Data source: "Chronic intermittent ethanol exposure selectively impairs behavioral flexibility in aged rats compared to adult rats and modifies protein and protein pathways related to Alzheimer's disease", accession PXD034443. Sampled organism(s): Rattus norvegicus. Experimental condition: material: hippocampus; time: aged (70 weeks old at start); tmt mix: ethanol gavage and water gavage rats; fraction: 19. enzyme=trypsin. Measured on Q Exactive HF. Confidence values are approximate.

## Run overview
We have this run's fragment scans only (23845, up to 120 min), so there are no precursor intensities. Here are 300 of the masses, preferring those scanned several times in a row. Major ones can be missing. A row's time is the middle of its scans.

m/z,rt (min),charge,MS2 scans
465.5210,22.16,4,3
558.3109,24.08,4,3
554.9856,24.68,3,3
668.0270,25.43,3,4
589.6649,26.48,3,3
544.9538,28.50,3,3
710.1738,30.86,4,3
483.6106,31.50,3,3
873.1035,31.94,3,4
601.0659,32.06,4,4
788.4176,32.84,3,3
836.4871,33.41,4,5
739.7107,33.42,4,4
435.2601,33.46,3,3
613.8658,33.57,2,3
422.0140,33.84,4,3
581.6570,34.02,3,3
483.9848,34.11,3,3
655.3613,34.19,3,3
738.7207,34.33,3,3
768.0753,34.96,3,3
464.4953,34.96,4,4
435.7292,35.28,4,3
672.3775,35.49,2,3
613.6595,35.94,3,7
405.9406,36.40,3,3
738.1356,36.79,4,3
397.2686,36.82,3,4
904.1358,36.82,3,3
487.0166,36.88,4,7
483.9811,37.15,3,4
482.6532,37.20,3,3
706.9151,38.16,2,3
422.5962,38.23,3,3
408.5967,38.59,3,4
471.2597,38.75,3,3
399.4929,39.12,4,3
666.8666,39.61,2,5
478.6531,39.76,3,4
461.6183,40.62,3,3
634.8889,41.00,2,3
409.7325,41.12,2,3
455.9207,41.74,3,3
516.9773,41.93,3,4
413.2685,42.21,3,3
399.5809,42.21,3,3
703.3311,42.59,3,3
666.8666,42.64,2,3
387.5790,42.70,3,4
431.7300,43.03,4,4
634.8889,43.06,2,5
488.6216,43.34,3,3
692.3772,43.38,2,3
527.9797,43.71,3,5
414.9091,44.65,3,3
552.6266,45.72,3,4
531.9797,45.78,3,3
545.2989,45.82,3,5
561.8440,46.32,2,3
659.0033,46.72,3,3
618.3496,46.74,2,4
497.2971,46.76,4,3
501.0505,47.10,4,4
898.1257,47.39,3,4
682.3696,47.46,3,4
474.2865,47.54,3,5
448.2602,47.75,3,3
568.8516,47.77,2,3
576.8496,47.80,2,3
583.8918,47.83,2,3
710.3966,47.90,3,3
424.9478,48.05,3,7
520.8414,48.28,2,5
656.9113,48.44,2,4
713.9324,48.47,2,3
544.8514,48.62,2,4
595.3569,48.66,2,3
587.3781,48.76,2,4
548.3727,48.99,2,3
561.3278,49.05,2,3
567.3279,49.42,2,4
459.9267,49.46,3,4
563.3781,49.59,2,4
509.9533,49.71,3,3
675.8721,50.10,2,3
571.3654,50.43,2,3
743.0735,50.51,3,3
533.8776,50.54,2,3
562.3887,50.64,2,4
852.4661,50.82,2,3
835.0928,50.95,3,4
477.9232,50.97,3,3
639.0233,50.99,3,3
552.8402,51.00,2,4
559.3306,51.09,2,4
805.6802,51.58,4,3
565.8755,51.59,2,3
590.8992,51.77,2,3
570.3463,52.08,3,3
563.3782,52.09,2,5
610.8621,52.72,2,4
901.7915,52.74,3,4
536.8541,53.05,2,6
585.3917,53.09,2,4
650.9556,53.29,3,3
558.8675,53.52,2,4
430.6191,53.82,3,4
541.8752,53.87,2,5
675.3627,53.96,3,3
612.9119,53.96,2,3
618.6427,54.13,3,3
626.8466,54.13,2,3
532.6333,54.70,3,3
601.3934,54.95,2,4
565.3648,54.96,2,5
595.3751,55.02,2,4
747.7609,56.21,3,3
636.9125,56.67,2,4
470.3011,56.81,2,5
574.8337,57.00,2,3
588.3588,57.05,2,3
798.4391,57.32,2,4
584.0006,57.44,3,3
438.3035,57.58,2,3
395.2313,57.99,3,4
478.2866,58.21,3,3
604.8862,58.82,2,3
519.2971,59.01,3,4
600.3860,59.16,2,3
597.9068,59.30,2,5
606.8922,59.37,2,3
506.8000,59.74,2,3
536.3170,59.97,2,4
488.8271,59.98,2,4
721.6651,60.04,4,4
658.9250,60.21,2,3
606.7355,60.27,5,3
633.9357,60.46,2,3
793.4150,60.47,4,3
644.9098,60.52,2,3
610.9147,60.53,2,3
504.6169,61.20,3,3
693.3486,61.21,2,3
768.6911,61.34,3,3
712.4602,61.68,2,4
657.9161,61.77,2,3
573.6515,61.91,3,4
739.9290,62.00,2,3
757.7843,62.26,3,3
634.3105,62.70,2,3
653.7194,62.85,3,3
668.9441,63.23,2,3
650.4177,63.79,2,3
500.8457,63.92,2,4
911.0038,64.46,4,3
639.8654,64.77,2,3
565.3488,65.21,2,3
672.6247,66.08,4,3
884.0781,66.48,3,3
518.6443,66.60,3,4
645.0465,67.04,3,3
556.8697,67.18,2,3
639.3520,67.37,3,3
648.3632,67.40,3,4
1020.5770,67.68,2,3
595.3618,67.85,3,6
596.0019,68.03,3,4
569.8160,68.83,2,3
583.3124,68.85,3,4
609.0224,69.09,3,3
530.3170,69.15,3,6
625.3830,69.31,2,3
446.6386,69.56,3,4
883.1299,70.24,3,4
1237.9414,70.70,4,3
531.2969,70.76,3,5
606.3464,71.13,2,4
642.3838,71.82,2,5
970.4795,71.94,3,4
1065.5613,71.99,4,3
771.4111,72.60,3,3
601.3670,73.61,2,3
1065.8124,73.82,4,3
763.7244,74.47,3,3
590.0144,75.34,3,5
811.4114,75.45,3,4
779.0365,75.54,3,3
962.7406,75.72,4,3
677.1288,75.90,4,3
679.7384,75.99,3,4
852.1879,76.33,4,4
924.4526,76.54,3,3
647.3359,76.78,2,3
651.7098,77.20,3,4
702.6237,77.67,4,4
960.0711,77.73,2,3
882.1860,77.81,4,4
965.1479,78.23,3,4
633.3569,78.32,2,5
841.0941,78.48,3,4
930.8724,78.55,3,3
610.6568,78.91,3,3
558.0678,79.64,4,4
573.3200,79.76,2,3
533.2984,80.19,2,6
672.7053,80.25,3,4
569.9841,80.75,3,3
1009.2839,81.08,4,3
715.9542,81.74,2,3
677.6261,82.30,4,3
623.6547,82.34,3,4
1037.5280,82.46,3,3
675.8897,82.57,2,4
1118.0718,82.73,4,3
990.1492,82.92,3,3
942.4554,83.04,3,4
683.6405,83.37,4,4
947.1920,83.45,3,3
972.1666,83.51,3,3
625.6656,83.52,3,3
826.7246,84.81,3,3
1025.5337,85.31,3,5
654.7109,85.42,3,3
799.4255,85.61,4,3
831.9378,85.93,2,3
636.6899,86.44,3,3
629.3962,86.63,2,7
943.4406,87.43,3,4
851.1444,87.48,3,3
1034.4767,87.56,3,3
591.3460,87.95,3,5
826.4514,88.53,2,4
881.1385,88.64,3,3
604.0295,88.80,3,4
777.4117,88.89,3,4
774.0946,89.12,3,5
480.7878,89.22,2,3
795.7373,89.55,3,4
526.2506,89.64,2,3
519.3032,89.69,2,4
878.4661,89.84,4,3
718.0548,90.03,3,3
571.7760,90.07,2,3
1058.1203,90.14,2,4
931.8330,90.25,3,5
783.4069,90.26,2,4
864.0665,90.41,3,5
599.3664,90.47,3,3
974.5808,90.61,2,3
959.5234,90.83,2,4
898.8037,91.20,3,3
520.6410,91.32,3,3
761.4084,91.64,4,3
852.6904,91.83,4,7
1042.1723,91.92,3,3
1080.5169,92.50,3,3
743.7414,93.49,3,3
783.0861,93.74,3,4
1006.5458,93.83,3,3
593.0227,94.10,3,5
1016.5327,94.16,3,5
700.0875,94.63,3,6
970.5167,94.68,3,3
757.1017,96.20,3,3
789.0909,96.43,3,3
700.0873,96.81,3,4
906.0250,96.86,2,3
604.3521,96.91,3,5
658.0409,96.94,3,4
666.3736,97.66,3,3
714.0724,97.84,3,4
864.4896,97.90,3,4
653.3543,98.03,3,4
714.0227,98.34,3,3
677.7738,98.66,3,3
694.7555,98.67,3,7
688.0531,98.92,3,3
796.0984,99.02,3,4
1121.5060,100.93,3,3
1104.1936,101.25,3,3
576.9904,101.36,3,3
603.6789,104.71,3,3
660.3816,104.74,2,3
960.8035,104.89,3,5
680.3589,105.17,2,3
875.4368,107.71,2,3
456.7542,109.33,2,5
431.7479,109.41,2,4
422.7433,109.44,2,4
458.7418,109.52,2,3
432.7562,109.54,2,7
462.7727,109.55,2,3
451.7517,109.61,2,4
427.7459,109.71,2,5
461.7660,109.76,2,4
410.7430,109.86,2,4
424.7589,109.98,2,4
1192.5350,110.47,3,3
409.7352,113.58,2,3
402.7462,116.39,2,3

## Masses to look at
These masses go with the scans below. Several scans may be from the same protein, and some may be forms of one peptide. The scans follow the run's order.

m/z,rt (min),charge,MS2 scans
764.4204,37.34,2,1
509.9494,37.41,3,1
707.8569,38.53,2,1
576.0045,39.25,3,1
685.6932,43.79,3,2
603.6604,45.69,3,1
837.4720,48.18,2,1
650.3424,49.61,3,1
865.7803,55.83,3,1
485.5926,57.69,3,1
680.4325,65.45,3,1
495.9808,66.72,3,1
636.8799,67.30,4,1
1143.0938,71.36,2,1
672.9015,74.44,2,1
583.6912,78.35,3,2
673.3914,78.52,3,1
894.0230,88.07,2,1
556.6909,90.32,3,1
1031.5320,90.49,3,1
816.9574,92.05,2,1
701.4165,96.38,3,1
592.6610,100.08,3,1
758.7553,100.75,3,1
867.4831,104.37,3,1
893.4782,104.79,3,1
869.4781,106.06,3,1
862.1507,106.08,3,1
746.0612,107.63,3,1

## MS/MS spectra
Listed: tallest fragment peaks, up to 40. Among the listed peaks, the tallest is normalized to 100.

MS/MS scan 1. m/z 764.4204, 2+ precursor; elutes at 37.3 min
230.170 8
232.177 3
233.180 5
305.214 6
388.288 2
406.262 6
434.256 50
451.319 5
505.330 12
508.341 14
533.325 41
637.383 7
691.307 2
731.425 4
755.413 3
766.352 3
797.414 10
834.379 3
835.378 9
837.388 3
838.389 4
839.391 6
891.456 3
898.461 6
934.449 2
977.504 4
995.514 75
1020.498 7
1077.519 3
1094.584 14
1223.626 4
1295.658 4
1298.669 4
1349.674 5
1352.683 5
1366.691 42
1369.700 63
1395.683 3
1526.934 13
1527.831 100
Interpreted peaks: y1 (451.319) | y2 (508.341) | y3 (637.383) | y4 (797.414) | y5 (898.461) | y6 (995.514) | y7 (1094.584) | b1 (434.256) | b2 (533.325) | b4 (731.425) | b5 (891.456) | b6 (1020.498) | b7 (1077.519) | y6-H2O (977.504) | a1 (406.262) | a2 (505.330) | p-H2O^2 (755.413) | p (1527.831) | intact tag (305.214)
Candidates, best first:
#1 (tmtpro)-EVPTC(cam)EGK(tmtpro) | very strong, 99%
From: Synaptoporin, isoform CRA_c (Synpr, A6K082)

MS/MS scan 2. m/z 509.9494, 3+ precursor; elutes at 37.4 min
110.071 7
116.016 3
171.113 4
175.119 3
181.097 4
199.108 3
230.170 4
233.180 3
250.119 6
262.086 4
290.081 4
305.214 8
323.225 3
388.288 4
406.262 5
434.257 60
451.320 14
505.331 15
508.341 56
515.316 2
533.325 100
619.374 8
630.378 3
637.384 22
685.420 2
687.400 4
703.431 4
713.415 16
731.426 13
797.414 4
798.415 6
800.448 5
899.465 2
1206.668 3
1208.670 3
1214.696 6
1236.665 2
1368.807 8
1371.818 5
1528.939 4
The same neutral mass as scan 1, in a different charge state and at about the same time. The peaks in common include that scan's b1, b2, b4, y1, y2, y3 and y4.
Interpreted peaks: y1 (451.320) | y2 (508.341) | y3 (637.384) | y4 (797.414) | b1 (434.257) | b2 (533.325) | b3 (630.378) | b4 (731.426) | y3-H2O (619.374) | b2-H2O (515.316) | b4-H2O (713.415) | a1 (406.262) | a2 (505.331) | a4 (703.431) | internal PT-CO (171.113) | internal PT-H2O (181.097) | internal PT (199.108) | internal TC(cam) (262.086) | internal C(cam)E (290.081) | intact tag (305.214)
Candidates, best first:
#1 (tmtpro)-EVPTC(cam)EGK(tmtpro) | very strong, 99%
From: Synaptoporin, isoform CRA_c (Synpr, A6K082)

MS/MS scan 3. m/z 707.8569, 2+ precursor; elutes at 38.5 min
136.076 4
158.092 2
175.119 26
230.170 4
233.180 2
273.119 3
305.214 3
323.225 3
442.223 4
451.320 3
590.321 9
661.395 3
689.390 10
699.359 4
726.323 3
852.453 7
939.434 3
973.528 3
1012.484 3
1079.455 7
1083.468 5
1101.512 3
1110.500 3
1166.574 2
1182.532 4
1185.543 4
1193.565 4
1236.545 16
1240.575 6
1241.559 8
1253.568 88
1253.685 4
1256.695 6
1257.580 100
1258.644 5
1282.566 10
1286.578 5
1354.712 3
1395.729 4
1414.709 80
Interpreted peaks: y1 (175.119) | y5 (726.323) | y7 (939.434) | b3 (590.321) | b4 (689.390) | b5 (852.453) | b6 (1012.484) | y1-NH3 (158.092) | y2-NH3 (273.119) | a4 (661.395) | p (1414.709) | imm Y (136.076) | intact tag (305.214)
Candidates, best first:
#1 (tmtpro)-GNNVYC(cam)LDR | very strong, 99%
From: Coatomer subunit alpha (Copa, G3V6T1)

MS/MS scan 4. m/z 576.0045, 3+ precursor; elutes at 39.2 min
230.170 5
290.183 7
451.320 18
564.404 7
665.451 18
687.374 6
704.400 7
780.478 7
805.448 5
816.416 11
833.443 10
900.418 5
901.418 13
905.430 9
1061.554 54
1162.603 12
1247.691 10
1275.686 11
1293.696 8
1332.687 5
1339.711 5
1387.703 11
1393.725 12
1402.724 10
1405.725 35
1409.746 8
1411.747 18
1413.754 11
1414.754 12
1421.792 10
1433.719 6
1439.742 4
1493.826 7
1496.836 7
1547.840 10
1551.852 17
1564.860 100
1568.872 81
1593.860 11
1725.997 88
Interpreted peaks: y1 (451.320) | y2 (564.404) | y3 (665.451) | y4 (780.478) | b3 (704.400) | b4 (833.443) | b6 (1061.554) | b7 (1162.603) | b8 (1275.686) | b3-NH3 (687.374) | b4-NH3 (816.416) | a4 (805.448) | a8 (1247.691) | p (1725.997)
Candidates, best first:
#1 (tmtpro)-QRDEIDTLK(tmtpro) | very strong, 99%
From: Protein phosphatase 1 regulatory subunit 21 (Ppp1r21, F1LYZ8)

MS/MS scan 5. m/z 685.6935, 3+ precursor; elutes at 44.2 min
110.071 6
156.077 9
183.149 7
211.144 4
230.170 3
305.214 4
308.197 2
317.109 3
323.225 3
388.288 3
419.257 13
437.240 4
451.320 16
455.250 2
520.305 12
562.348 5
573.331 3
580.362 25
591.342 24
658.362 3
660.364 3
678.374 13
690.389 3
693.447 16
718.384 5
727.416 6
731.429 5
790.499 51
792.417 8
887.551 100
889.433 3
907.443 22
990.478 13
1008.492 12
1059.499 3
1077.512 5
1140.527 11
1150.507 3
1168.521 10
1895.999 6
Interpreted peaks: y1 (451.320) | y2 (580.362) | y3 (693.447) | y4 (790.499) | y5 (887.551) | b1 (419.257) | b2 (520.305) | b3 (591.342) | b4 (678.374) | b5 (792.417) | b6 (907.443) | b7 (1008.492) | b8 (1168.521) | y2-H2O (562.348) | b3-H2O (573.331) | b4-H2O (660.364) | b6-H2O (889.433) | b7-H2O (990.478) | b8-H2O (1150.507) | a8 (1140.527) | internal PL-CO (183.149) | internal PL (211.144) | internal PPL (308.197) | internal SND (317.109) | internal PPLE (437.240) | intact tag (305.214)
Candidates, best first:
#1 (tmtpro)-NTASNDTC(cam)PPLEK(tmtpro) | very strong, 99%
From: Junctophilin (Jph1, A6JF93)

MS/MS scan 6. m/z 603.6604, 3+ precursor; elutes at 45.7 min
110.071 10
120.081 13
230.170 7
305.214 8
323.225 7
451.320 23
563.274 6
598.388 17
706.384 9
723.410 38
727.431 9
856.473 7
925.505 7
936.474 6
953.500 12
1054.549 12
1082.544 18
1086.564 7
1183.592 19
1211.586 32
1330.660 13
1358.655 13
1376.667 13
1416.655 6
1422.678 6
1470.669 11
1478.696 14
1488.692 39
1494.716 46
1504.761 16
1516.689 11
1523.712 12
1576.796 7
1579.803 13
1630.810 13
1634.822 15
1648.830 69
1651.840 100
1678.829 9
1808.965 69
Interpreted peaks: y1 (451.320) | y2 (598.388) | y3 (727.431) | y4 (856.473) | y6 (1086.564) | b3 (723.410) | b5 (953.500) | b6 (1082.544) | b7 (1211.586) | b8 (1358.655) | y8-H2O (1330.660) | b3-NH3 (706.384) | b5-NH3 (936.474) | a5 (925.505) | a6 (1054.549) | a7 (1183.592) | p (1808.965) | imm F (120.081) | intact tag (305.214)
Candidates, best first:
#1 (tmtpro)-RFDTEEEFK(tmtpro) | very strong, 99%
From: Arginine--tRNA ligase, cytoplasmic (Rars1, P40329)

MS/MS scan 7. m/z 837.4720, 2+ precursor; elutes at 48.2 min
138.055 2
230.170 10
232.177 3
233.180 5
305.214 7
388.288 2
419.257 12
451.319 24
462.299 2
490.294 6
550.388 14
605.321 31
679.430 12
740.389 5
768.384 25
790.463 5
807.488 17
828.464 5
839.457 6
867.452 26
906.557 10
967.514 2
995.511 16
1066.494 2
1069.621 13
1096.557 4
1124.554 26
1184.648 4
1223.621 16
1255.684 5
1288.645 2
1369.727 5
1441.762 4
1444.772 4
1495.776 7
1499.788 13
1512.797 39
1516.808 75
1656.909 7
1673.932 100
Interpreted peaks: y1 (451.319) | y2 (550.388) | y3 (679.430) | y4 (807.488) | y5 (906.557) | y6 (1069.621) | y7 (1184.648) | y8 (1255.684) | b1 (419.257) | b2 (490.294) | b3 (605.321) | b4 (768.384) | b5 (867.452) | b6 (995.511) | b7 (1124.554) | b8 (1223.621) | y4-NH3 (790.463) | a2 (462.299) | a4 (740.389) | a5 (839.457) | a6 (967.514) | a7 (1096.557) | p-H2O^2 (828.464) | p (1673.932) | intact tag (305.214)
Candidates, best first:
#1 (tmtpro)-NADYVQEVK(tmtpro) | very strong, 99%
From: Vesicle amine transport 1-like (Vat1l, M0R3N4)

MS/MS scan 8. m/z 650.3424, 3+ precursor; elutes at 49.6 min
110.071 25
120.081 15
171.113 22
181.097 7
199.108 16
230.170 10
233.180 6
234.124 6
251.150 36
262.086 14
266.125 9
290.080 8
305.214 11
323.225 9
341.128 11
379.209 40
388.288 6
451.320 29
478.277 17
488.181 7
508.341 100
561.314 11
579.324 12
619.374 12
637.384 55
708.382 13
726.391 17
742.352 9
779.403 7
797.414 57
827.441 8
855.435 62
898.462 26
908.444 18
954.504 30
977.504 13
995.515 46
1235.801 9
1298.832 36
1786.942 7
Against scan 2, this peptide measures about 421.18 Da heavier. Recurring here: that scan's y1, y2, y3 and y4. Moved by the same mass: scan 2's b1 to 855.435 (b7 here), b2 to 954.504 (b8 here).
Interpreted peaks: y1 (451.320) | y2 (508.341) | y3 (637.384) | y4 (797.414) | y5 (898.462) | y6 (995.515) | b2 (251.150) | b3 (379.209) | b4 (478.277) | b5 (579.324) | b6 (726.391) | b7 (855.435) | b8 (954.504) | y3-H2O (619.374) | y4-H2O (779.403) | y6-H2O (977.504) | b5-H2O (561.314) | b6-H2O (708.382) | a7 (827.441) | internal PT-CO (171.113) | internal PT-H2O (181.097) | internal PT (199.108) | internal TC(cam) (262.086) | internal HQ (266.125) | internal C(cam)E (290.080) | internal PTC(cam)E (488.181) | imm H (110.071) | imm F (120.081) | intact tag (305.214)
Candidates, best first:
#1 LHQVTFEVPTC(cam)EGK(tmtpro) | very strong, 99%
From: Synaptoporin, isoform CRA_c (Synpr, A6K082)

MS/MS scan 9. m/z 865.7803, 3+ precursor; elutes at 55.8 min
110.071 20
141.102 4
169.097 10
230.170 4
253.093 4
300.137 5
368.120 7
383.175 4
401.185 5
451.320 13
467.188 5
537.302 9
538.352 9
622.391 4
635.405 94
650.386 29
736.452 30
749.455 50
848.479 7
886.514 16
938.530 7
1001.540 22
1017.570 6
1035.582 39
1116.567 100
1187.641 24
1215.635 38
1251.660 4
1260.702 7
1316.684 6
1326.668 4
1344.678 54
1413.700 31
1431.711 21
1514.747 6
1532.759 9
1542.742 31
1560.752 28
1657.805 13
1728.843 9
Interpreted peaks: y1 (451.320) | y2 (538.352) | y3 (635.405) | y4 (736.452) | y6 (938.530) | y7 (1035.582) | y9 (1251.660) | b2 (537.302) | b3 (650.386) | b4 (749.455) | b5 (886.514) | b6 (1001.540) | b7 (1116.567) | b8 (1215.635) | b9 (1344.678) | b10 (1431.711) | b11 (1560.752) | b12 (1657.805) | b13 (1728.843) | y7-H2O (1017.570) | b9-H2O (1326.668) | b10-H2O (1413.700) | b11-H2O (1542.742) | a3 (622.391) | a8 (1187.641) | a9 (1316.684) | a11 (1532.759) | internal PA-CO (141.102) | internal PA (169.097) | internal HD (253.093) | internal PAM (300.137) | internal HDD (368.120) | internal PAMT (401.185) | internal VHDD (467.188) | imm H (110.071)
Candidates, best first:
#1 (tmtpro)-TMIVHDDVESEPAMTPSK(tmtpro) | very strong, 99%
From: non-specific serine/threonine protein kinase (Map4k4, A0A0G2K7W4)

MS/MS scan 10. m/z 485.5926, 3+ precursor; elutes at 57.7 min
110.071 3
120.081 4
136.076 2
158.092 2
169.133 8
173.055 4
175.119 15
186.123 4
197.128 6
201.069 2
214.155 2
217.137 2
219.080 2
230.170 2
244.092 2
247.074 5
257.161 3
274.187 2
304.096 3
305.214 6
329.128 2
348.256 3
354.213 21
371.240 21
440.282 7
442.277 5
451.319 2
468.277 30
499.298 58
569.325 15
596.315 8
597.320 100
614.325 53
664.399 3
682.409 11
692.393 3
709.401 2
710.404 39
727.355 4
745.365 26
Interpreted peaks: y1 (175.119) | y2 (274.187) | y3 (371.240) | y3^2 (186.123) | y4 (442.277) | y5 (499.298) | y6 (614.325) | y7 (745.365) | b1 (468.277) | b2 (597.320) | b3 (710.404) | y1-NH3 (158.092) | y2-NH3 (257.161) | y3-NH3 (354.213) | y6-H2O (596.315) | y7-H2O (727.355) | b3-H2O (692.393) | a1 (440.282) | a2 (569.325) | a3 (682.409) | internal PV-CO (169.133) | internal DG (173.055) | internal PV (197.128) | internal MD-CO (219.080) | internal DGA (244.092) | internal MD (247.074) | internal MDG (304.096) | imm Y (136.076) | intact tag (305.214)
Candidates, best first:
#1 (tmtpro)-YEIMDGAPVR | very strong, 99%
From: Similar to Vacuolar protein sorting 26 homolog (VPS26 protein homolog), isoform CRA_a (Vps26b, M0R4K2)

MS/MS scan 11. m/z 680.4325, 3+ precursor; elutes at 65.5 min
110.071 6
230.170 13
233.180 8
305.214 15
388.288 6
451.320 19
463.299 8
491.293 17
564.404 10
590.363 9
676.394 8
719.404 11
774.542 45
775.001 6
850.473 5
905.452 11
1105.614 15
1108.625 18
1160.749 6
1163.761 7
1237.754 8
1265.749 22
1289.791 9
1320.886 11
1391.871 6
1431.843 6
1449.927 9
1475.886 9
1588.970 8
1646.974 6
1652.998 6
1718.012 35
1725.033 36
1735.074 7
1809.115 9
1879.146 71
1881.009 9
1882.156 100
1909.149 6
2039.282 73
Interpreted peaks: y1 (451.320) | y2 (564.404) | y4 (774.542) | y7 (1320.886) | y8 (1449.927) | y9^2 (775.001) | b1 (491.293) | b2 (590.363) | b3 (719.404) | b6 (1265.749) | b8 (1475.886) | b9 (1588.970) | a1 (463.299) | a6 (1237.754) | p (2039.282) | internal EGGK(tmtpro) (676.394) | intact tag (305.214)
Candidates, best first:
#1 (tmtpro)-WVEGGK(tmtpro)PLLK(tmtpro) | very strong, 99%
From: Dedicator of cytokinesis 9 (Dock9, F1LSM8)

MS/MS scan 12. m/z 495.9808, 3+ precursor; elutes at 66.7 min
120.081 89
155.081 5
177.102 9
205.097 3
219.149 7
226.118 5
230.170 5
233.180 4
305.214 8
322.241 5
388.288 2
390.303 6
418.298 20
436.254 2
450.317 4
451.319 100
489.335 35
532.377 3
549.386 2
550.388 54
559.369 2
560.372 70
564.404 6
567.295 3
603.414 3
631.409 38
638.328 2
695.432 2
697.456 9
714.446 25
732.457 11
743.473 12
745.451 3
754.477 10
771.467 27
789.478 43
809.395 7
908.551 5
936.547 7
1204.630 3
Interpreted peaks: y1 (451.319) | y2 (550.388) | y3 (697.456) | y4 (754.477) | b1 (418.298) | b2 (489.335) | b3 (560.372) | b4 (631.409) | b5 (732.457) | b6 (789.478) | b7 (936.547) | y6-H2O (908.551) | b5-H2O (714.446) | b6-H2O (771.467) | a1 (390.303) | a3 (532.377) | a4 (603.414) | internal GF-CO (177.102) | internal GF (205.097) | imm F (120.081) | intact tag (305.214)
Candidates, best first:
#1 (tmtpro)-IAAATGFVK(tmtpro) | very strong, 99%
From: Alpha-synuclein (Snca, P37377)

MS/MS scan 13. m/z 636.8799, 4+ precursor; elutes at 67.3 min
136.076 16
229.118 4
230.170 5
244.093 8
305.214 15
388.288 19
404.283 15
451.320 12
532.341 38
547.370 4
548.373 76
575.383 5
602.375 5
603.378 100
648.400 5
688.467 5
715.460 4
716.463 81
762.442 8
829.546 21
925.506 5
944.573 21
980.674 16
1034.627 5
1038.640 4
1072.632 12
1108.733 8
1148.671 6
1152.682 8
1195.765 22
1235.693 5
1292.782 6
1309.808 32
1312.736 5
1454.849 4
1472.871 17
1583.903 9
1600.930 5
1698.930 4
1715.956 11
Interpreted peaks: y1 (451.320) | y2 (548.373) | y3 (980.674) | y4 (1108.733) | y5 (1195.765) | y6 (1309.808) | y7 (1472.871) | y8 (1600.930) | y9 (1715.956) | b1 (404.283) | b2 (532.341) | b3 (603.378) | b4 (716.463) | b5 (829.546) | b6 (944.573) | b7 (1072.632) | b8 (1235.693) | y6-NH3 (1292.782) | y7-H2O (1454.849) | y8-NH3 (1583.903) | y9-NH3 (1698.930) | a3 (575.383) | a4 (688.467) | internal LD (229.118) | internal DQ (244.093) | internal SQK(tmtpro) (648.400) | internal NSQK(tmtpro) (762.442) | imm Y (136.076) | intact tag (305.214)
Candidates, best first:
#1 (tmtpro)-VQALLDQYNSQK(tmtpro)PK(tmtpro) | very strong, 99%
From: Catalase (Cat, P04762)

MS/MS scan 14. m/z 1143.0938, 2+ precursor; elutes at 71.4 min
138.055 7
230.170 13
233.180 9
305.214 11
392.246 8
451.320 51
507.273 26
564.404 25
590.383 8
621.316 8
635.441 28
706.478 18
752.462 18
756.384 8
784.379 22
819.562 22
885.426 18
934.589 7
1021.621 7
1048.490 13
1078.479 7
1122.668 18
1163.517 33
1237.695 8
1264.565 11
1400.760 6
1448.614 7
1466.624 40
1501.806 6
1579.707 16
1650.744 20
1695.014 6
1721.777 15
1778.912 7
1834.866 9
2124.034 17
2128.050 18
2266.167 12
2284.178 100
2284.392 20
Interpreted peaks: y1 (451.320) | y2 (564.404) | y3 (635.441) | y4 (706.478) | y5 (819.562) | y6 (934.589) | y7 (1021.621) | y8 (1122.668) | y9 (1237.695) | y10 (1400.760) | y11 (1501.806) | y14 (1778.912) | b1 (392.246) | b2 (507.273) | b4 (621.316) | b5 (784.379) | b6 (885.426) | b7 (1048.490) | b8 (1163.517) | b9 (1264.565) | b11 (1466.624) | b12 (1579.707) | b13 (1650.744) | b14 (1721.777) | b15 (1834.866) | b11-H2O (1448.614) | a5 (756.384) | intact tag (305.214)
Candidates, best first:
#1 (tmtpro)-SDGGYTYDTSDLAAIK(tmtpro) | very strong, 99%
From: Arginine--tRNA ligase, cytoplasmic (Rars1, P40329)

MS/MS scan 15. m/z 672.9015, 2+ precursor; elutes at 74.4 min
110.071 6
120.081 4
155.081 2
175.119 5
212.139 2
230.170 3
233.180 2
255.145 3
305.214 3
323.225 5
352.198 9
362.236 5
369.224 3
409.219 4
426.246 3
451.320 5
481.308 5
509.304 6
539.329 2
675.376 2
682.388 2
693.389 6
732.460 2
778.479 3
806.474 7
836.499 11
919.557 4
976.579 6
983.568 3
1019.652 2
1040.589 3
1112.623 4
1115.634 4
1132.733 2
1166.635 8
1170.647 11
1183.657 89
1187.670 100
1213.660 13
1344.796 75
Interpreted peaks: y1 (175.119) | y3 (369.224) | y4 (426.246) | y5 (539.329) | y8 (836.499) | y9 (983.568) | b1 (362.236) | b2 (509.304) | b4 (693.389) | b5 (806.474) | b6 (919.557) | b7 (976.579) | y2-NH3 (255.145) | y3-NH3 (352.198) | y4-NH3 (409.219) | b4-H2O (675.376) | a2 (481.308) | a5 (778.479) | p (1344.796) | imm F (120.081) | intact tag (305.214)
Candidates, best first:
#1 (tmtpro)-GFPSILGPPR | very strong, 99%
From: Rho guanine nucleotide exchange factor 12 (Arhgef12, Q5BMA6)

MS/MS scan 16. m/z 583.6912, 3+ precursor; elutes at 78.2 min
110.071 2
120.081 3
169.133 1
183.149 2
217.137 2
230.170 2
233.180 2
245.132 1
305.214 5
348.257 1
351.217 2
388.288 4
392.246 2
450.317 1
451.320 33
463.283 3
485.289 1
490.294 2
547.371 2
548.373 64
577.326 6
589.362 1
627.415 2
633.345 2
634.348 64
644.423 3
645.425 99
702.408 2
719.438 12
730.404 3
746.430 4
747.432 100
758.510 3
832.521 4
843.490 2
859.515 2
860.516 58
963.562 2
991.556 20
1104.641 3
Interpreted peaks: y1 (451.320) | y2 (548.373) | y3 (645.425) | y4 (758.510) | b1 (392.246) | b2 (463.283) | b3 (577.326) | b4 (634.348) | b5 (747.432) | b6 (860.516) | b7 (991.556) | b8 (1104.641) | y3-H2O (627.415) | b5-NH3 (730.404) | b6-NH3 (843.490) | a5 (719.438) | a6 (832.521) | a7 (963.562) | internal LM-CO (217.137) | internal LM (245.132) | intact tag (305.214)
Candidates, best first:
#1 (tmtpro)-SANGLLMLPPK(tmtpro) | very strong, 99%
From: Gephyrin (Gphn, Q03555)

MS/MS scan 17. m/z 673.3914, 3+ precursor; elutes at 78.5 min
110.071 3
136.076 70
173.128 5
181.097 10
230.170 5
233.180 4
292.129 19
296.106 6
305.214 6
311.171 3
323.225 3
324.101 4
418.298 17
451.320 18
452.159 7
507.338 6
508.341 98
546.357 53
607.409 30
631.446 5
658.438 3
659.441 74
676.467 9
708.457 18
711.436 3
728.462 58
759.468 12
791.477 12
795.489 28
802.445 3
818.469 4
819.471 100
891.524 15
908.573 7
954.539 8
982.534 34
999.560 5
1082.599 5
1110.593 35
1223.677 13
Interpreted peaks: y1 (451.320) | y2 (508.341) | y3 (607.409) | y4 (708.457) | y5 (795.489) | y6 (908.573) | b1 (418.298) | b2 (546.357) | b3 (659.441) | b4 (819.471) | b5 (982.534) | b6 (1110.593) | b7 (1223.677) | b4-NH3 (802.445) | a3 (631.446) | a4 (791.477) | a5 (954.539) | a6 (1082.599) | internal YQ (292.129) | internal C(cam)Y-CO (296.106) | internal C(cam)Y (324.101) | internal C(cam)YQ (452.159) | imm Y (136.076) | intact tag (305.214)
Candidates, best first:
#1 (tmtpro)-LQLC(cam)YQLSTVGK(tmtpro) | very strong, 99%
From: Coatomer subunit alpha (Copa, G3V6T1)

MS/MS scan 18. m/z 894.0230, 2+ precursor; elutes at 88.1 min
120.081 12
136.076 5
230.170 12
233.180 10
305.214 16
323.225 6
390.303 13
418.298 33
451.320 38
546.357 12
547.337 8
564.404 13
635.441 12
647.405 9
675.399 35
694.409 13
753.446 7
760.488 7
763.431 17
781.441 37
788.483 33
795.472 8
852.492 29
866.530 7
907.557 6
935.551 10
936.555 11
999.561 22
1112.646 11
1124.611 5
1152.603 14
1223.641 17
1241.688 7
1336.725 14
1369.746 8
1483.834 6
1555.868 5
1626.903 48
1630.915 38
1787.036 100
Interpreted peaks: y1 (451.320) | y2 (564.404) | y3 (635.441) | y4 (795.472) | y5 (852.492) | y6 (999.561) | y7 (1112.646) | y8 (1241.688) | y9 (1369.746) | b1 (418.298) | b2 (546.357) | b3 (675.399) | b4 (788.483) | b5 (935.551) | b7 (1152.603) | b8 (1223.641) | b9 (1336.725) | a1 (390.303) | a3 (647.405) | a4 (760.488) | a5 (907.557) | a7 (1124.611) | p (1787.036) | imm F (120.081) | intact tag (305.214) | b5 isotope (936.555)
Candidates, best first:
#1 (tmtpro)-LQELFGC(cam)AIK(tmtpro) | very strong, 99%
From: Arginine--tRNA ligase, cytoplasmic (Rars1, P40329)

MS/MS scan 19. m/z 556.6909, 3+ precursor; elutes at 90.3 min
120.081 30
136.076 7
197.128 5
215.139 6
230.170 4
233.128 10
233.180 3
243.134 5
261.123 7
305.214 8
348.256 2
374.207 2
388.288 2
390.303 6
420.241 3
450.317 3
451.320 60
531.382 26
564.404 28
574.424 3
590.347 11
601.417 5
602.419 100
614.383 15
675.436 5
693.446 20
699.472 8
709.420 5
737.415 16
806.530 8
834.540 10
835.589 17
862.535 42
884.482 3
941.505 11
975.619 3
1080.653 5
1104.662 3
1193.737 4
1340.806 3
Interpreted peaks: y1 (451.320) | y2 (564.404) | y3 (693.446) | y4 (806.530) | b2 (531.382) | b3 (602.419) | b4 (699.472) | b5 (862.535) | b6 (975.619) | b7 (1104.662) | y3-H2O (675.436) | a1 (390.303) | a3 (574.424) | a5 (834.540) | internal LE-CO (215.139) | internal PY-CO (233.128) | internal LE (243.134) | internal PY (261.123) | internal PYL (374.207) | imm Y (136.076) | intact tag (305.214)
Candidates, best first:
#1 (tmtpro)-ILAPYLEIK(tmtpro) | very strong, 99%
From: THO complex subunit 1 (Thoc1, A0ABK0LAE4)

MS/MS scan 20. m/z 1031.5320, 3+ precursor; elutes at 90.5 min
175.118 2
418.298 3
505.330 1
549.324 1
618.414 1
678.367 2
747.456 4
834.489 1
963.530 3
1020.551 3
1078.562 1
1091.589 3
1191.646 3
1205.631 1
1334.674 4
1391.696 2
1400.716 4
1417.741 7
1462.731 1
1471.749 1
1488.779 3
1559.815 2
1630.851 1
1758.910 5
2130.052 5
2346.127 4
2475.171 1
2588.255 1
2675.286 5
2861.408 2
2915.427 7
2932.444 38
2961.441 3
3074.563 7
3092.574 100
Interpreted peaks: y1 (175.118) | y4 (549.324) | y5 (678.367) | y9 (1078.562) | y10 (1191.646) | y12 (1417.741) | y13 (1488.779) | y14 (1559.815) | y15 (1630.851) | y17 (1758.910) | y21 (2130.052) | y23 (2346.127) | y24 (2475.171) | y25 (2588.255) | y26 (2675.286) | b1 (418.298) | b2 (505.330) | b3 (618.414) | b4 (747.456) | b5 (834.489) | b6 (963.530) | b7 (1020.551) | b8 (1091.589) | b9 (1205.631) | b10 (1334.674) | b11 (1391.696) | b12 (1462.731) | y12-NH3 (1400.716) | y13-NH3 (1471.749) | p (3092.574)
Candidates, best first:
#1 (tmtpro)-LSLESEGANEGAAAAPELSALEEAFRR | very strong, 99%
From: Tubulin polymerization-promoting protein (Tppp, D3ZQL7)

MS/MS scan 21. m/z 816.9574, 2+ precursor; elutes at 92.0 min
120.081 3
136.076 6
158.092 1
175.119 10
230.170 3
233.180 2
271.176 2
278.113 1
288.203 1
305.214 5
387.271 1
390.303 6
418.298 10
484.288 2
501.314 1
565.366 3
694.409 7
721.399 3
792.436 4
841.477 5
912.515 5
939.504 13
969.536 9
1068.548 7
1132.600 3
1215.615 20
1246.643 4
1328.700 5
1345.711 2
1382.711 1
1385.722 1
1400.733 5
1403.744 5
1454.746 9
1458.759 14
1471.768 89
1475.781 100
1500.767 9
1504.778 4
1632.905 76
Interpreted peaks: y1 (175.119) | y2 (288.203) | y3 (387.271) | y4 (501.314) | y6 (721.399) | y7 (792.436) | y8 (939.504) | y9 (1068.548) | y10 (1215.615) | b1 (418.298) | b2 (565.366) | b3 (694.409) | b4 (841.477) | b5 (912.515) | b6 (969.536) | b7 (1132.600) | b8 (1246.643) | b9 (1345.711) | y1-NH3 (158.092) | y2-NH3 (271.176) | y4-NH3 (484.288) | a1 (390.303) | p (1632.905) | imm F (120.081) | imm Y (136.076) | intact tag (305.214)
Candidates, best first:
#1 (tmtpro)-LFEFAGYNVLR | very strong, 99%
From: Arginine--tRNA ligase, cytoplasmic (Rars1, P40329)

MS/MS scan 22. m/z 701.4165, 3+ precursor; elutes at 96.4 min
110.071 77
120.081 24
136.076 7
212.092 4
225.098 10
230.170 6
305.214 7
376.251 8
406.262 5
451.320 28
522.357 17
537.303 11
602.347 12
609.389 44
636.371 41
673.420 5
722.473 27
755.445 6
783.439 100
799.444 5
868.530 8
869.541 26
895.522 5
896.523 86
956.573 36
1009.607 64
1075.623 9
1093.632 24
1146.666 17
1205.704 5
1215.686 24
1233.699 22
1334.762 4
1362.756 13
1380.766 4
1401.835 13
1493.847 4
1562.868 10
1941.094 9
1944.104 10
Interpreted peaks: y1 (451.320) | y2 (522.357) | y3 (609.389) | y4 (722.473) | y5 (869.541) | y6 (956.573) | y7 (1093.632) | b1 (406.262) | b2 (537.303) | b3 (636.371) | b4 (783.439) | b5 (896.523) | b6 (1009.607) | b7 (1146.666) | b8 (1233.699) | b9 (1380.766) | b10 (1493.847) | y7-H2O (1075.623) | b8-H2O (1215.686) | b9-H2O (1362.756) | b11-H2O (1562.868) | a4 (755.445) | a5 (868.530) | a8 (1205.704) | internal HS (225.098) | imm H (110.071) | imm F (120.081) | intact tag (305.214)
Candidates, best first:
#1 (tmtpro)-TMVFIIHSFLSAK(tmtpro) | very strong, 99%
From: Alpha-1-syntrophin (Snta1, A0A8J8Y1B9)

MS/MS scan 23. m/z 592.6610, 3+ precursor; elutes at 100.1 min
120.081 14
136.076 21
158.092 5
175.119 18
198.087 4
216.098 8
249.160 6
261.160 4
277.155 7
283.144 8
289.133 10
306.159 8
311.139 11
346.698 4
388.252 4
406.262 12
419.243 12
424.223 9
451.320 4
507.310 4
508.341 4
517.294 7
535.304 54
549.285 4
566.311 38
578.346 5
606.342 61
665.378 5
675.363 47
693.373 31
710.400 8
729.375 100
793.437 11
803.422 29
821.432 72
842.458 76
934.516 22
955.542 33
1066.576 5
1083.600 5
Interpreted peaks: y1 (175.119) | y2 (306.159) | y3 (419.243) | y4 (566.311) | y5 (729.375) | y6 (842.458) | y7 (955.542) | y8 (1083.600) | b1 (406.262) | b2 (535.304) | b3 (606.342) | b4 (693.373) | b5 (821.432) | b6 (934.516) | y1-NH3 (158.092) | y2-NH3 (289.133) | y4-NH3 (549.285) | y8-NH3 (1066.576) | b2-H2O (517.294) | b4-H2O (675.363) | b5-H2O (803.422) | a2 (507.310) | a3 (578.346) | a4 (665.378) | a5 (793.437) | internal SQ-H2O (198.087) | internal SQ (216.098) | internal LY-CO (249.160) | internal FL (261.160) | internal LY (277.155) | internal YF-CO (283.144) | internal YF (311.139) | internal LYF (424.223) | imm F (120.081) | imm Y (136.076)
Candidates, best first:
#1 (tmtpro)-TEASQLLYFLMR | very strong, 99%
From: Dedicator of cytokinesis 9 (Dock9, F1LSM8)

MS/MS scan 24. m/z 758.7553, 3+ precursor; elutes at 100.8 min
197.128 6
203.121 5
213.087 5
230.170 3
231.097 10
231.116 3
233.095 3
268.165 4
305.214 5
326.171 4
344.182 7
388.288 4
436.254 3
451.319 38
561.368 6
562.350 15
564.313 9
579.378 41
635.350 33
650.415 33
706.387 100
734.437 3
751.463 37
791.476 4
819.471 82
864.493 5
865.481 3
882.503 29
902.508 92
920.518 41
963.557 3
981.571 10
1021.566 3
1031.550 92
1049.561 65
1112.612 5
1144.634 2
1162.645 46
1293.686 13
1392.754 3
Interpreted peaks: y1 (451.319) | y2 (579.378) | y3 (650.415) | y4 (751.463) | y5 (882.503) | y6 (981.571) | y7 (1112.612) | b1 (436.254) | b2 (564.313) | b3 (635.350) | b4 (706.387) | b5 (819.471) | b6 (920.518) | b7 (1049.561) | b8 (1162.645) | b9 (1293.686) | b10 (1392.754) | y2-H2O (561.368) | y2-NH3 (562.350) | y4-NH3 (734.437) | y5-H2O (864.493) | y5-NH3 (865.481) | y6-H2O (963.557) | b6-H2O (902.508) | b7-H2O (1031.550) | b8-H2O (1144.634) | a5 (791.476) | a7 (1021.566) | internal MV-CO (203.121) | internal TE-H2O (213.087) | internal TE (231.097) | internal MV (231.116) | internal MT (233.095) | internal ITE-H2O (326.171) | internal ITE (344.182) | intact tag (305.214)
Candidates, best first:
#1 (tmtpro)-MQAAITELMVMTAQK(tmtpro) | very strong, 99%
From: Early endosome antigen 1 (Eea1, A0A8I6AIN6)

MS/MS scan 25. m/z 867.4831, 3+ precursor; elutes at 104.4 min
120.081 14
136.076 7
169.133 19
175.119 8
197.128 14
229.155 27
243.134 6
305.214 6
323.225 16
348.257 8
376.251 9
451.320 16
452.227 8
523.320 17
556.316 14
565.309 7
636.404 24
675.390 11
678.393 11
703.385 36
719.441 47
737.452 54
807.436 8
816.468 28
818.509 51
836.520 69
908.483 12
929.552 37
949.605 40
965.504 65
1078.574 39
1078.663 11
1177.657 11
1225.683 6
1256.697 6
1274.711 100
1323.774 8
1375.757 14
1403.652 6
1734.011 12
Interpreted peaks: y1 (175.119) | y3 (452.227) | y4 (565.309) | y5 (678.393) | y6 (807.436) | y7 (908.483) | y8 (965.504) | y10 (1177.657) | y11 (1274.711) | y12 (1375.757) | b1 (376.251) | b2 (523.320) | b3 (636.404) | b4 (737.452) | b5 (836.520) | b6 (949.605) | b8 (1225.683) | y11-H2O (1256.697) | b4-H2O (719.441) | b5-H2O (818.509) | a1 (348.257) | internal PV-CO (169.133) | internal PV (197.128) | internal LE (243.134) | imm F (120.081) | imm Y (136.076) | intact tag (305.214)
Candidates, best first:
#1 (tmtpro)-AFITVLEM(ox)TPVLGTEIINYR | very strong, 99%
From: Gephyrin (Gphn, Q03555)

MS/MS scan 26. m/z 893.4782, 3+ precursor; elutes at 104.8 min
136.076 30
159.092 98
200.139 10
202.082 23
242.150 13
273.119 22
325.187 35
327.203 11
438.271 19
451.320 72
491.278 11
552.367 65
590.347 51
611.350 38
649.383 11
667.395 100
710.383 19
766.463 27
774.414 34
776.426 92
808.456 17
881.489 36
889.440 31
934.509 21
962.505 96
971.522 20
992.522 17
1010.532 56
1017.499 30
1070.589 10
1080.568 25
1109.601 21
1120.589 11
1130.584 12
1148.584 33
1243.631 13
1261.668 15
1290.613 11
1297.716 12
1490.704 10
Interpreted peaks: y1 (451.320) | y2 (552.367) | y3 (667.395) | y4 (766.463) | y5 (881.489) | y6 (1010.532) | y7 (1109.601) | b2 (202.082) | b3 (273.119) | b7 (710.383) | b10 (1080.568) | b11 (1243.631) | y3-H2O (649.383) | y6-H2O (992.522) | internal QI (242.150) | internal PVQ (325.187) | internal VNL (327.203) | internal PVQI (438.271) | imm Y (136.076)
Candidates, best first:
#1 NSAPVQILQEYVNLVEDVDTK(tmtpro) | very strong, 99%
From: Spermatogenesis-defective protein 39 homolog (Vipas39, Q5PQN6)

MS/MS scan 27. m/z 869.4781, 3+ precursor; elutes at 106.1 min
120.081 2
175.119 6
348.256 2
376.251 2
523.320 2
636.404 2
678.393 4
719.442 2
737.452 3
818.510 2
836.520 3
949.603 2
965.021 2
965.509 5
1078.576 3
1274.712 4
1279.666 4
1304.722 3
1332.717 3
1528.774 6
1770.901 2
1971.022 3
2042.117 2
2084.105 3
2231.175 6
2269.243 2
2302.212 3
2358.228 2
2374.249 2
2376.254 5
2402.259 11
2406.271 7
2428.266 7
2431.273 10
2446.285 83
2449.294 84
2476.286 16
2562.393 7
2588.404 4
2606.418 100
Relative to scan 25, this peptide measures about 5.99 Da heavier. Recurring here: scan 25's b3, b4, b5, b6, y1, y5, y8 and y11.
Interpreted peaks: y1 (175.119) | y5 (678.393) | y8 (965.509) | y11 (1274.712) | y15 (1770.901) | y17 (1971.022) | y18 (2084.105) | y19 (2231.175) | b1 (376.251) | b2 (523.320) | b3 (636.404) | b4 (737.452) | b5 (836.520) | b6 (949.603) | b9 (1332.717) | b16 (2042.117) | b18 (2269.243) | b4-H2O (719.442) | b5-H2O (818.510) | a1 (348.256) | a9 (1304.722) | p (2606.418) | imm F (120.081)
Candidates, best first:
#1 (tmtpro)-AFITVLEMTPVLGTEIINYR with a sodium ion in place of a proton (+21.982 Da) (unlocalised) | strong, 90%
From: Gephyrin (Gphn, Q03555)

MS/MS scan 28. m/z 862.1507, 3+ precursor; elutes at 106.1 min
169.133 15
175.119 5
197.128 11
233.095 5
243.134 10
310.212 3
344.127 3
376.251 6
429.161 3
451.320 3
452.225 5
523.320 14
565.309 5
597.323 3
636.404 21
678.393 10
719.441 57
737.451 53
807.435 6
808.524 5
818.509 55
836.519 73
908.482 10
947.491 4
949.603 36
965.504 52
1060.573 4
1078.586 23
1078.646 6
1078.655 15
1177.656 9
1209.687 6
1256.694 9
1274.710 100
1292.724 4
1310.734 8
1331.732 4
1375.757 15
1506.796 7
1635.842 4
Compared with scan 25, the neutral mass is about 16.00 Da lighter. Shared peaks include scan 25's y4, y5, y6, y7, y8, y10, y11 and y12. Shifted by that mass: that scan's b8 to 1209.687.
Interpreted peaks: y1 (175.119) | y3 (452.225) | y4 (565.309) | y5 (678.393) | y6 (807.435) | y7 (908.482) | y8 (965.504) | y9 (1078.586) | y10 (1177.656) | y11 (1274.710) | y12 (1375.757) | y13 (1506.796) | y14 (1635.842) | b1 (376.251) | b2 (523.320) | b3 (636.404) | b4 (737.451) | b5 (836.519) | b6 (949.603) | b7 (1078.646) | b8 (1209.687) | b9 (1310.734) | y8-H2O (947.491) | y9-H2O (1060.573) | y11-H2O (1256.694) | b4-H2O (719.441) | b5-H2O (818.509) | b9-H2O (1292.724) | a5 (808.524) | internal PV-CO (169.133) | internal PV (197.128) | internal MT (233.095) | internal LE (243.134) | internal PVL (310.212) | internal PVLGTE (597.323)
Candidates, best first:
#1 (tmtpro)-AFITVLEMTPVLGTEIINYR | very strong, 99%
From: Gephyrin (Gphn, Q03555)

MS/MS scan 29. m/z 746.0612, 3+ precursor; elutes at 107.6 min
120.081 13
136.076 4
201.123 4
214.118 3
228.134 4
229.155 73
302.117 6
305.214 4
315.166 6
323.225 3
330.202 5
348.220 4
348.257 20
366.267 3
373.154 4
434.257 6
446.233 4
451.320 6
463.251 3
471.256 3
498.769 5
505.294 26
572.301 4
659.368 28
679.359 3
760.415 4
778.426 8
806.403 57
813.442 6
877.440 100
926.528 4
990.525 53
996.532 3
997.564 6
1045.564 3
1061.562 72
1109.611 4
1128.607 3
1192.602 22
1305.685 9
Interpreted peaks: y2 (229.155) | y3 (330.202) | b1 (434.257) | b2 (505.294) | b4 (659.368) | b5 (806.403) | b6 (877.440) | b7 (990.525) | b8 (1061.562) | b9 (1192.602) | b10 (1305.685) | b6-CH4SO (813.442) | b7-CH4SO (926.528) | b8-CH4SO (997.564) | b9-CH4SO (1128.607) | internal SL (201.123) | internal NV (214.118) | internal LN (228.134) | internal PGM(ox) (302.117) | internal SLN (315.166) | internal APGM(ox) (373.154) | intact tag (305.214)
Candidates, best first:
#1 (tmtpro)-EAPGM(ox)ALAMLMGSLNVTPL | strong, 85%
#2 (tmtpro)-EAP(ox)GMALAMLMGSLNVTPL | very weak, 15%
Same sequence; the site is what is uncertain.
From: Gephyrin (Gphn, Q03555)

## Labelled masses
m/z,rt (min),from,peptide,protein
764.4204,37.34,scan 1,(tmtpro)-EVPTC(cam)EGK(tmtpro),Synpr
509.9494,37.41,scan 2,(tmtpro)-EVPTC(cam)EGK(tmtpro),Synpr
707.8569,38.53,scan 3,(tmtpro)-GNNVYC(cam)LDR,Copa
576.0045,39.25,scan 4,(tmtpro)-QRDEIDTLK(tmtpro),Ppp1r21
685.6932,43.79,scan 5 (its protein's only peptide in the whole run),(tmtpro)-NTASNDTC(cam)PPLEK(tmtpro),Jph1 (rests on one peptide)
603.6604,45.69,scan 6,(tmtpro)-RFDTEEEFK(tmtpro),Rars1
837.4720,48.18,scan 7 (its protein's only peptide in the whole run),(tmtpro)-NADYVQEVK(tmtpro),Vat1l (rests on one peptide)
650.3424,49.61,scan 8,LHQVTFEVPTC(cam)EGK(tmtpro),Synpr
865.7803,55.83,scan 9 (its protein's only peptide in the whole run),(tmtpro)-TMIVHDDVESEPAMTPSK(tmtpro),Map4k4 (rests on one peptide)
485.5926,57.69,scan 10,(tmtpro)-YEIMDGAPVR,Vps26b
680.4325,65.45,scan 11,(tmtpro)-WVEGGK(tmtpro)PLLK(tmtpro),Dock9
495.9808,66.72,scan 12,(tmtpro)-IAAATGFVK(tmtpro),Snca
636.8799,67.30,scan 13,(tmtpro)-VQALLDQYNSQK(tmtpro)PK(tmtpro),Cat
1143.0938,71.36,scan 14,(tmtpro)-SDGGYTYDTSDLAAIK(tmtpro),Rars1
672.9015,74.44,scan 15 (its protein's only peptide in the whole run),(tmtpro)-GFPSILGPPR,Arhgef12 (rests on one peptide)
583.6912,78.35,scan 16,(tmtpro)-SANGLLMLPPK(tmtpro),Gphn
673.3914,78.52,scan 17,(tmtpro)-LQLC(cam)YQLSTVGK(tmtpro),Copa
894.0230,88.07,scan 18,(tmtpro)-LQELFGC(cam)AIK(tmtpro),Rars1
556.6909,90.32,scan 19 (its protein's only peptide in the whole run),(tmtpro)-ILAPYLEIK(tmtpro),Thoc1 (rests on one peptide)
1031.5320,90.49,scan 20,(tmtpro)-LSLESEGANEGAAAAPELSALEEAFRR,Tppp
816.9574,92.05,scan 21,(tmtpro)-LFEFAGYNVLR,Rars1
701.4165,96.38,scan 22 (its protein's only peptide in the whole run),(tmtpro)-TMVFIIHSFLSAK(tmtpro),Snta1 (rests on one peptide)
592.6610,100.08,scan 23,(tmtpro)-TEASQLLYFLMR,Dock9
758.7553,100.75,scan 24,(tmtpro)-MQAAITELMVMTAQK(tmtpro),Eea1
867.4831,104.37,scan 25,(tmtpro)-AFITVLEM(ox)TPVLGTEIINYR,Gphn
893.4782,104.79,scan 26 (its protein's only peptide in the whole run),NSAPVQILQEYVNLVEDVDTK(tmtpro),Vipas39 (rests on one peptide)
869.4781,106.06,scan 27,"(tmtpro)-AFITVLEMTPVLGTEIINYR and a sodium ion in place of a proton (+21.982 Da), position not fixed by the fragments",Gphn
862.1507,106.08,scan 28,(tmtpro)-AFITVLEMTPVLGTEIINYR,Gphn
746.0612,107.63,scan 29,(tmtpro)-EAPGM(ox)ALAMLMGSLNVTPL (site uncertain),Gphn

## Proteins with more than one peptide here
- Scans 1, 2 and 8: 2 peptides of Synaptoporin, isoform CRA_c (Synpr, A6K082). These scans cover residues 71-84 of its 285 residues.
- Scans 3 and 17: 2 peptides of Coatomer subunit alpha (Copa, G3V6T1). These scans cover residues 578-586 and 1013-1024 of its 1227 residues.
- Scans 6, 14, 18 and 21: 4 peptides of Arginine--tRNA ligase, cytoplasmic (Rars1, P40329). These scans cover residues 80-89, 224-234, 279-287 and 378-393 of its 660 residues.
- Scans 11 and 23: 2 peptides of Dedicator of cytokinesis 9 (Dock9, F1LSM8). These scans cover residues 800-809 and 1515-1526 of its 2116 residues.
- Scans 16, 25, 27, 28 and 29: 3 peptides of Gephyrin (Gphn, Q03555). These scans cover residues 120-138, 361-380 and 737-747 of its 768 residues.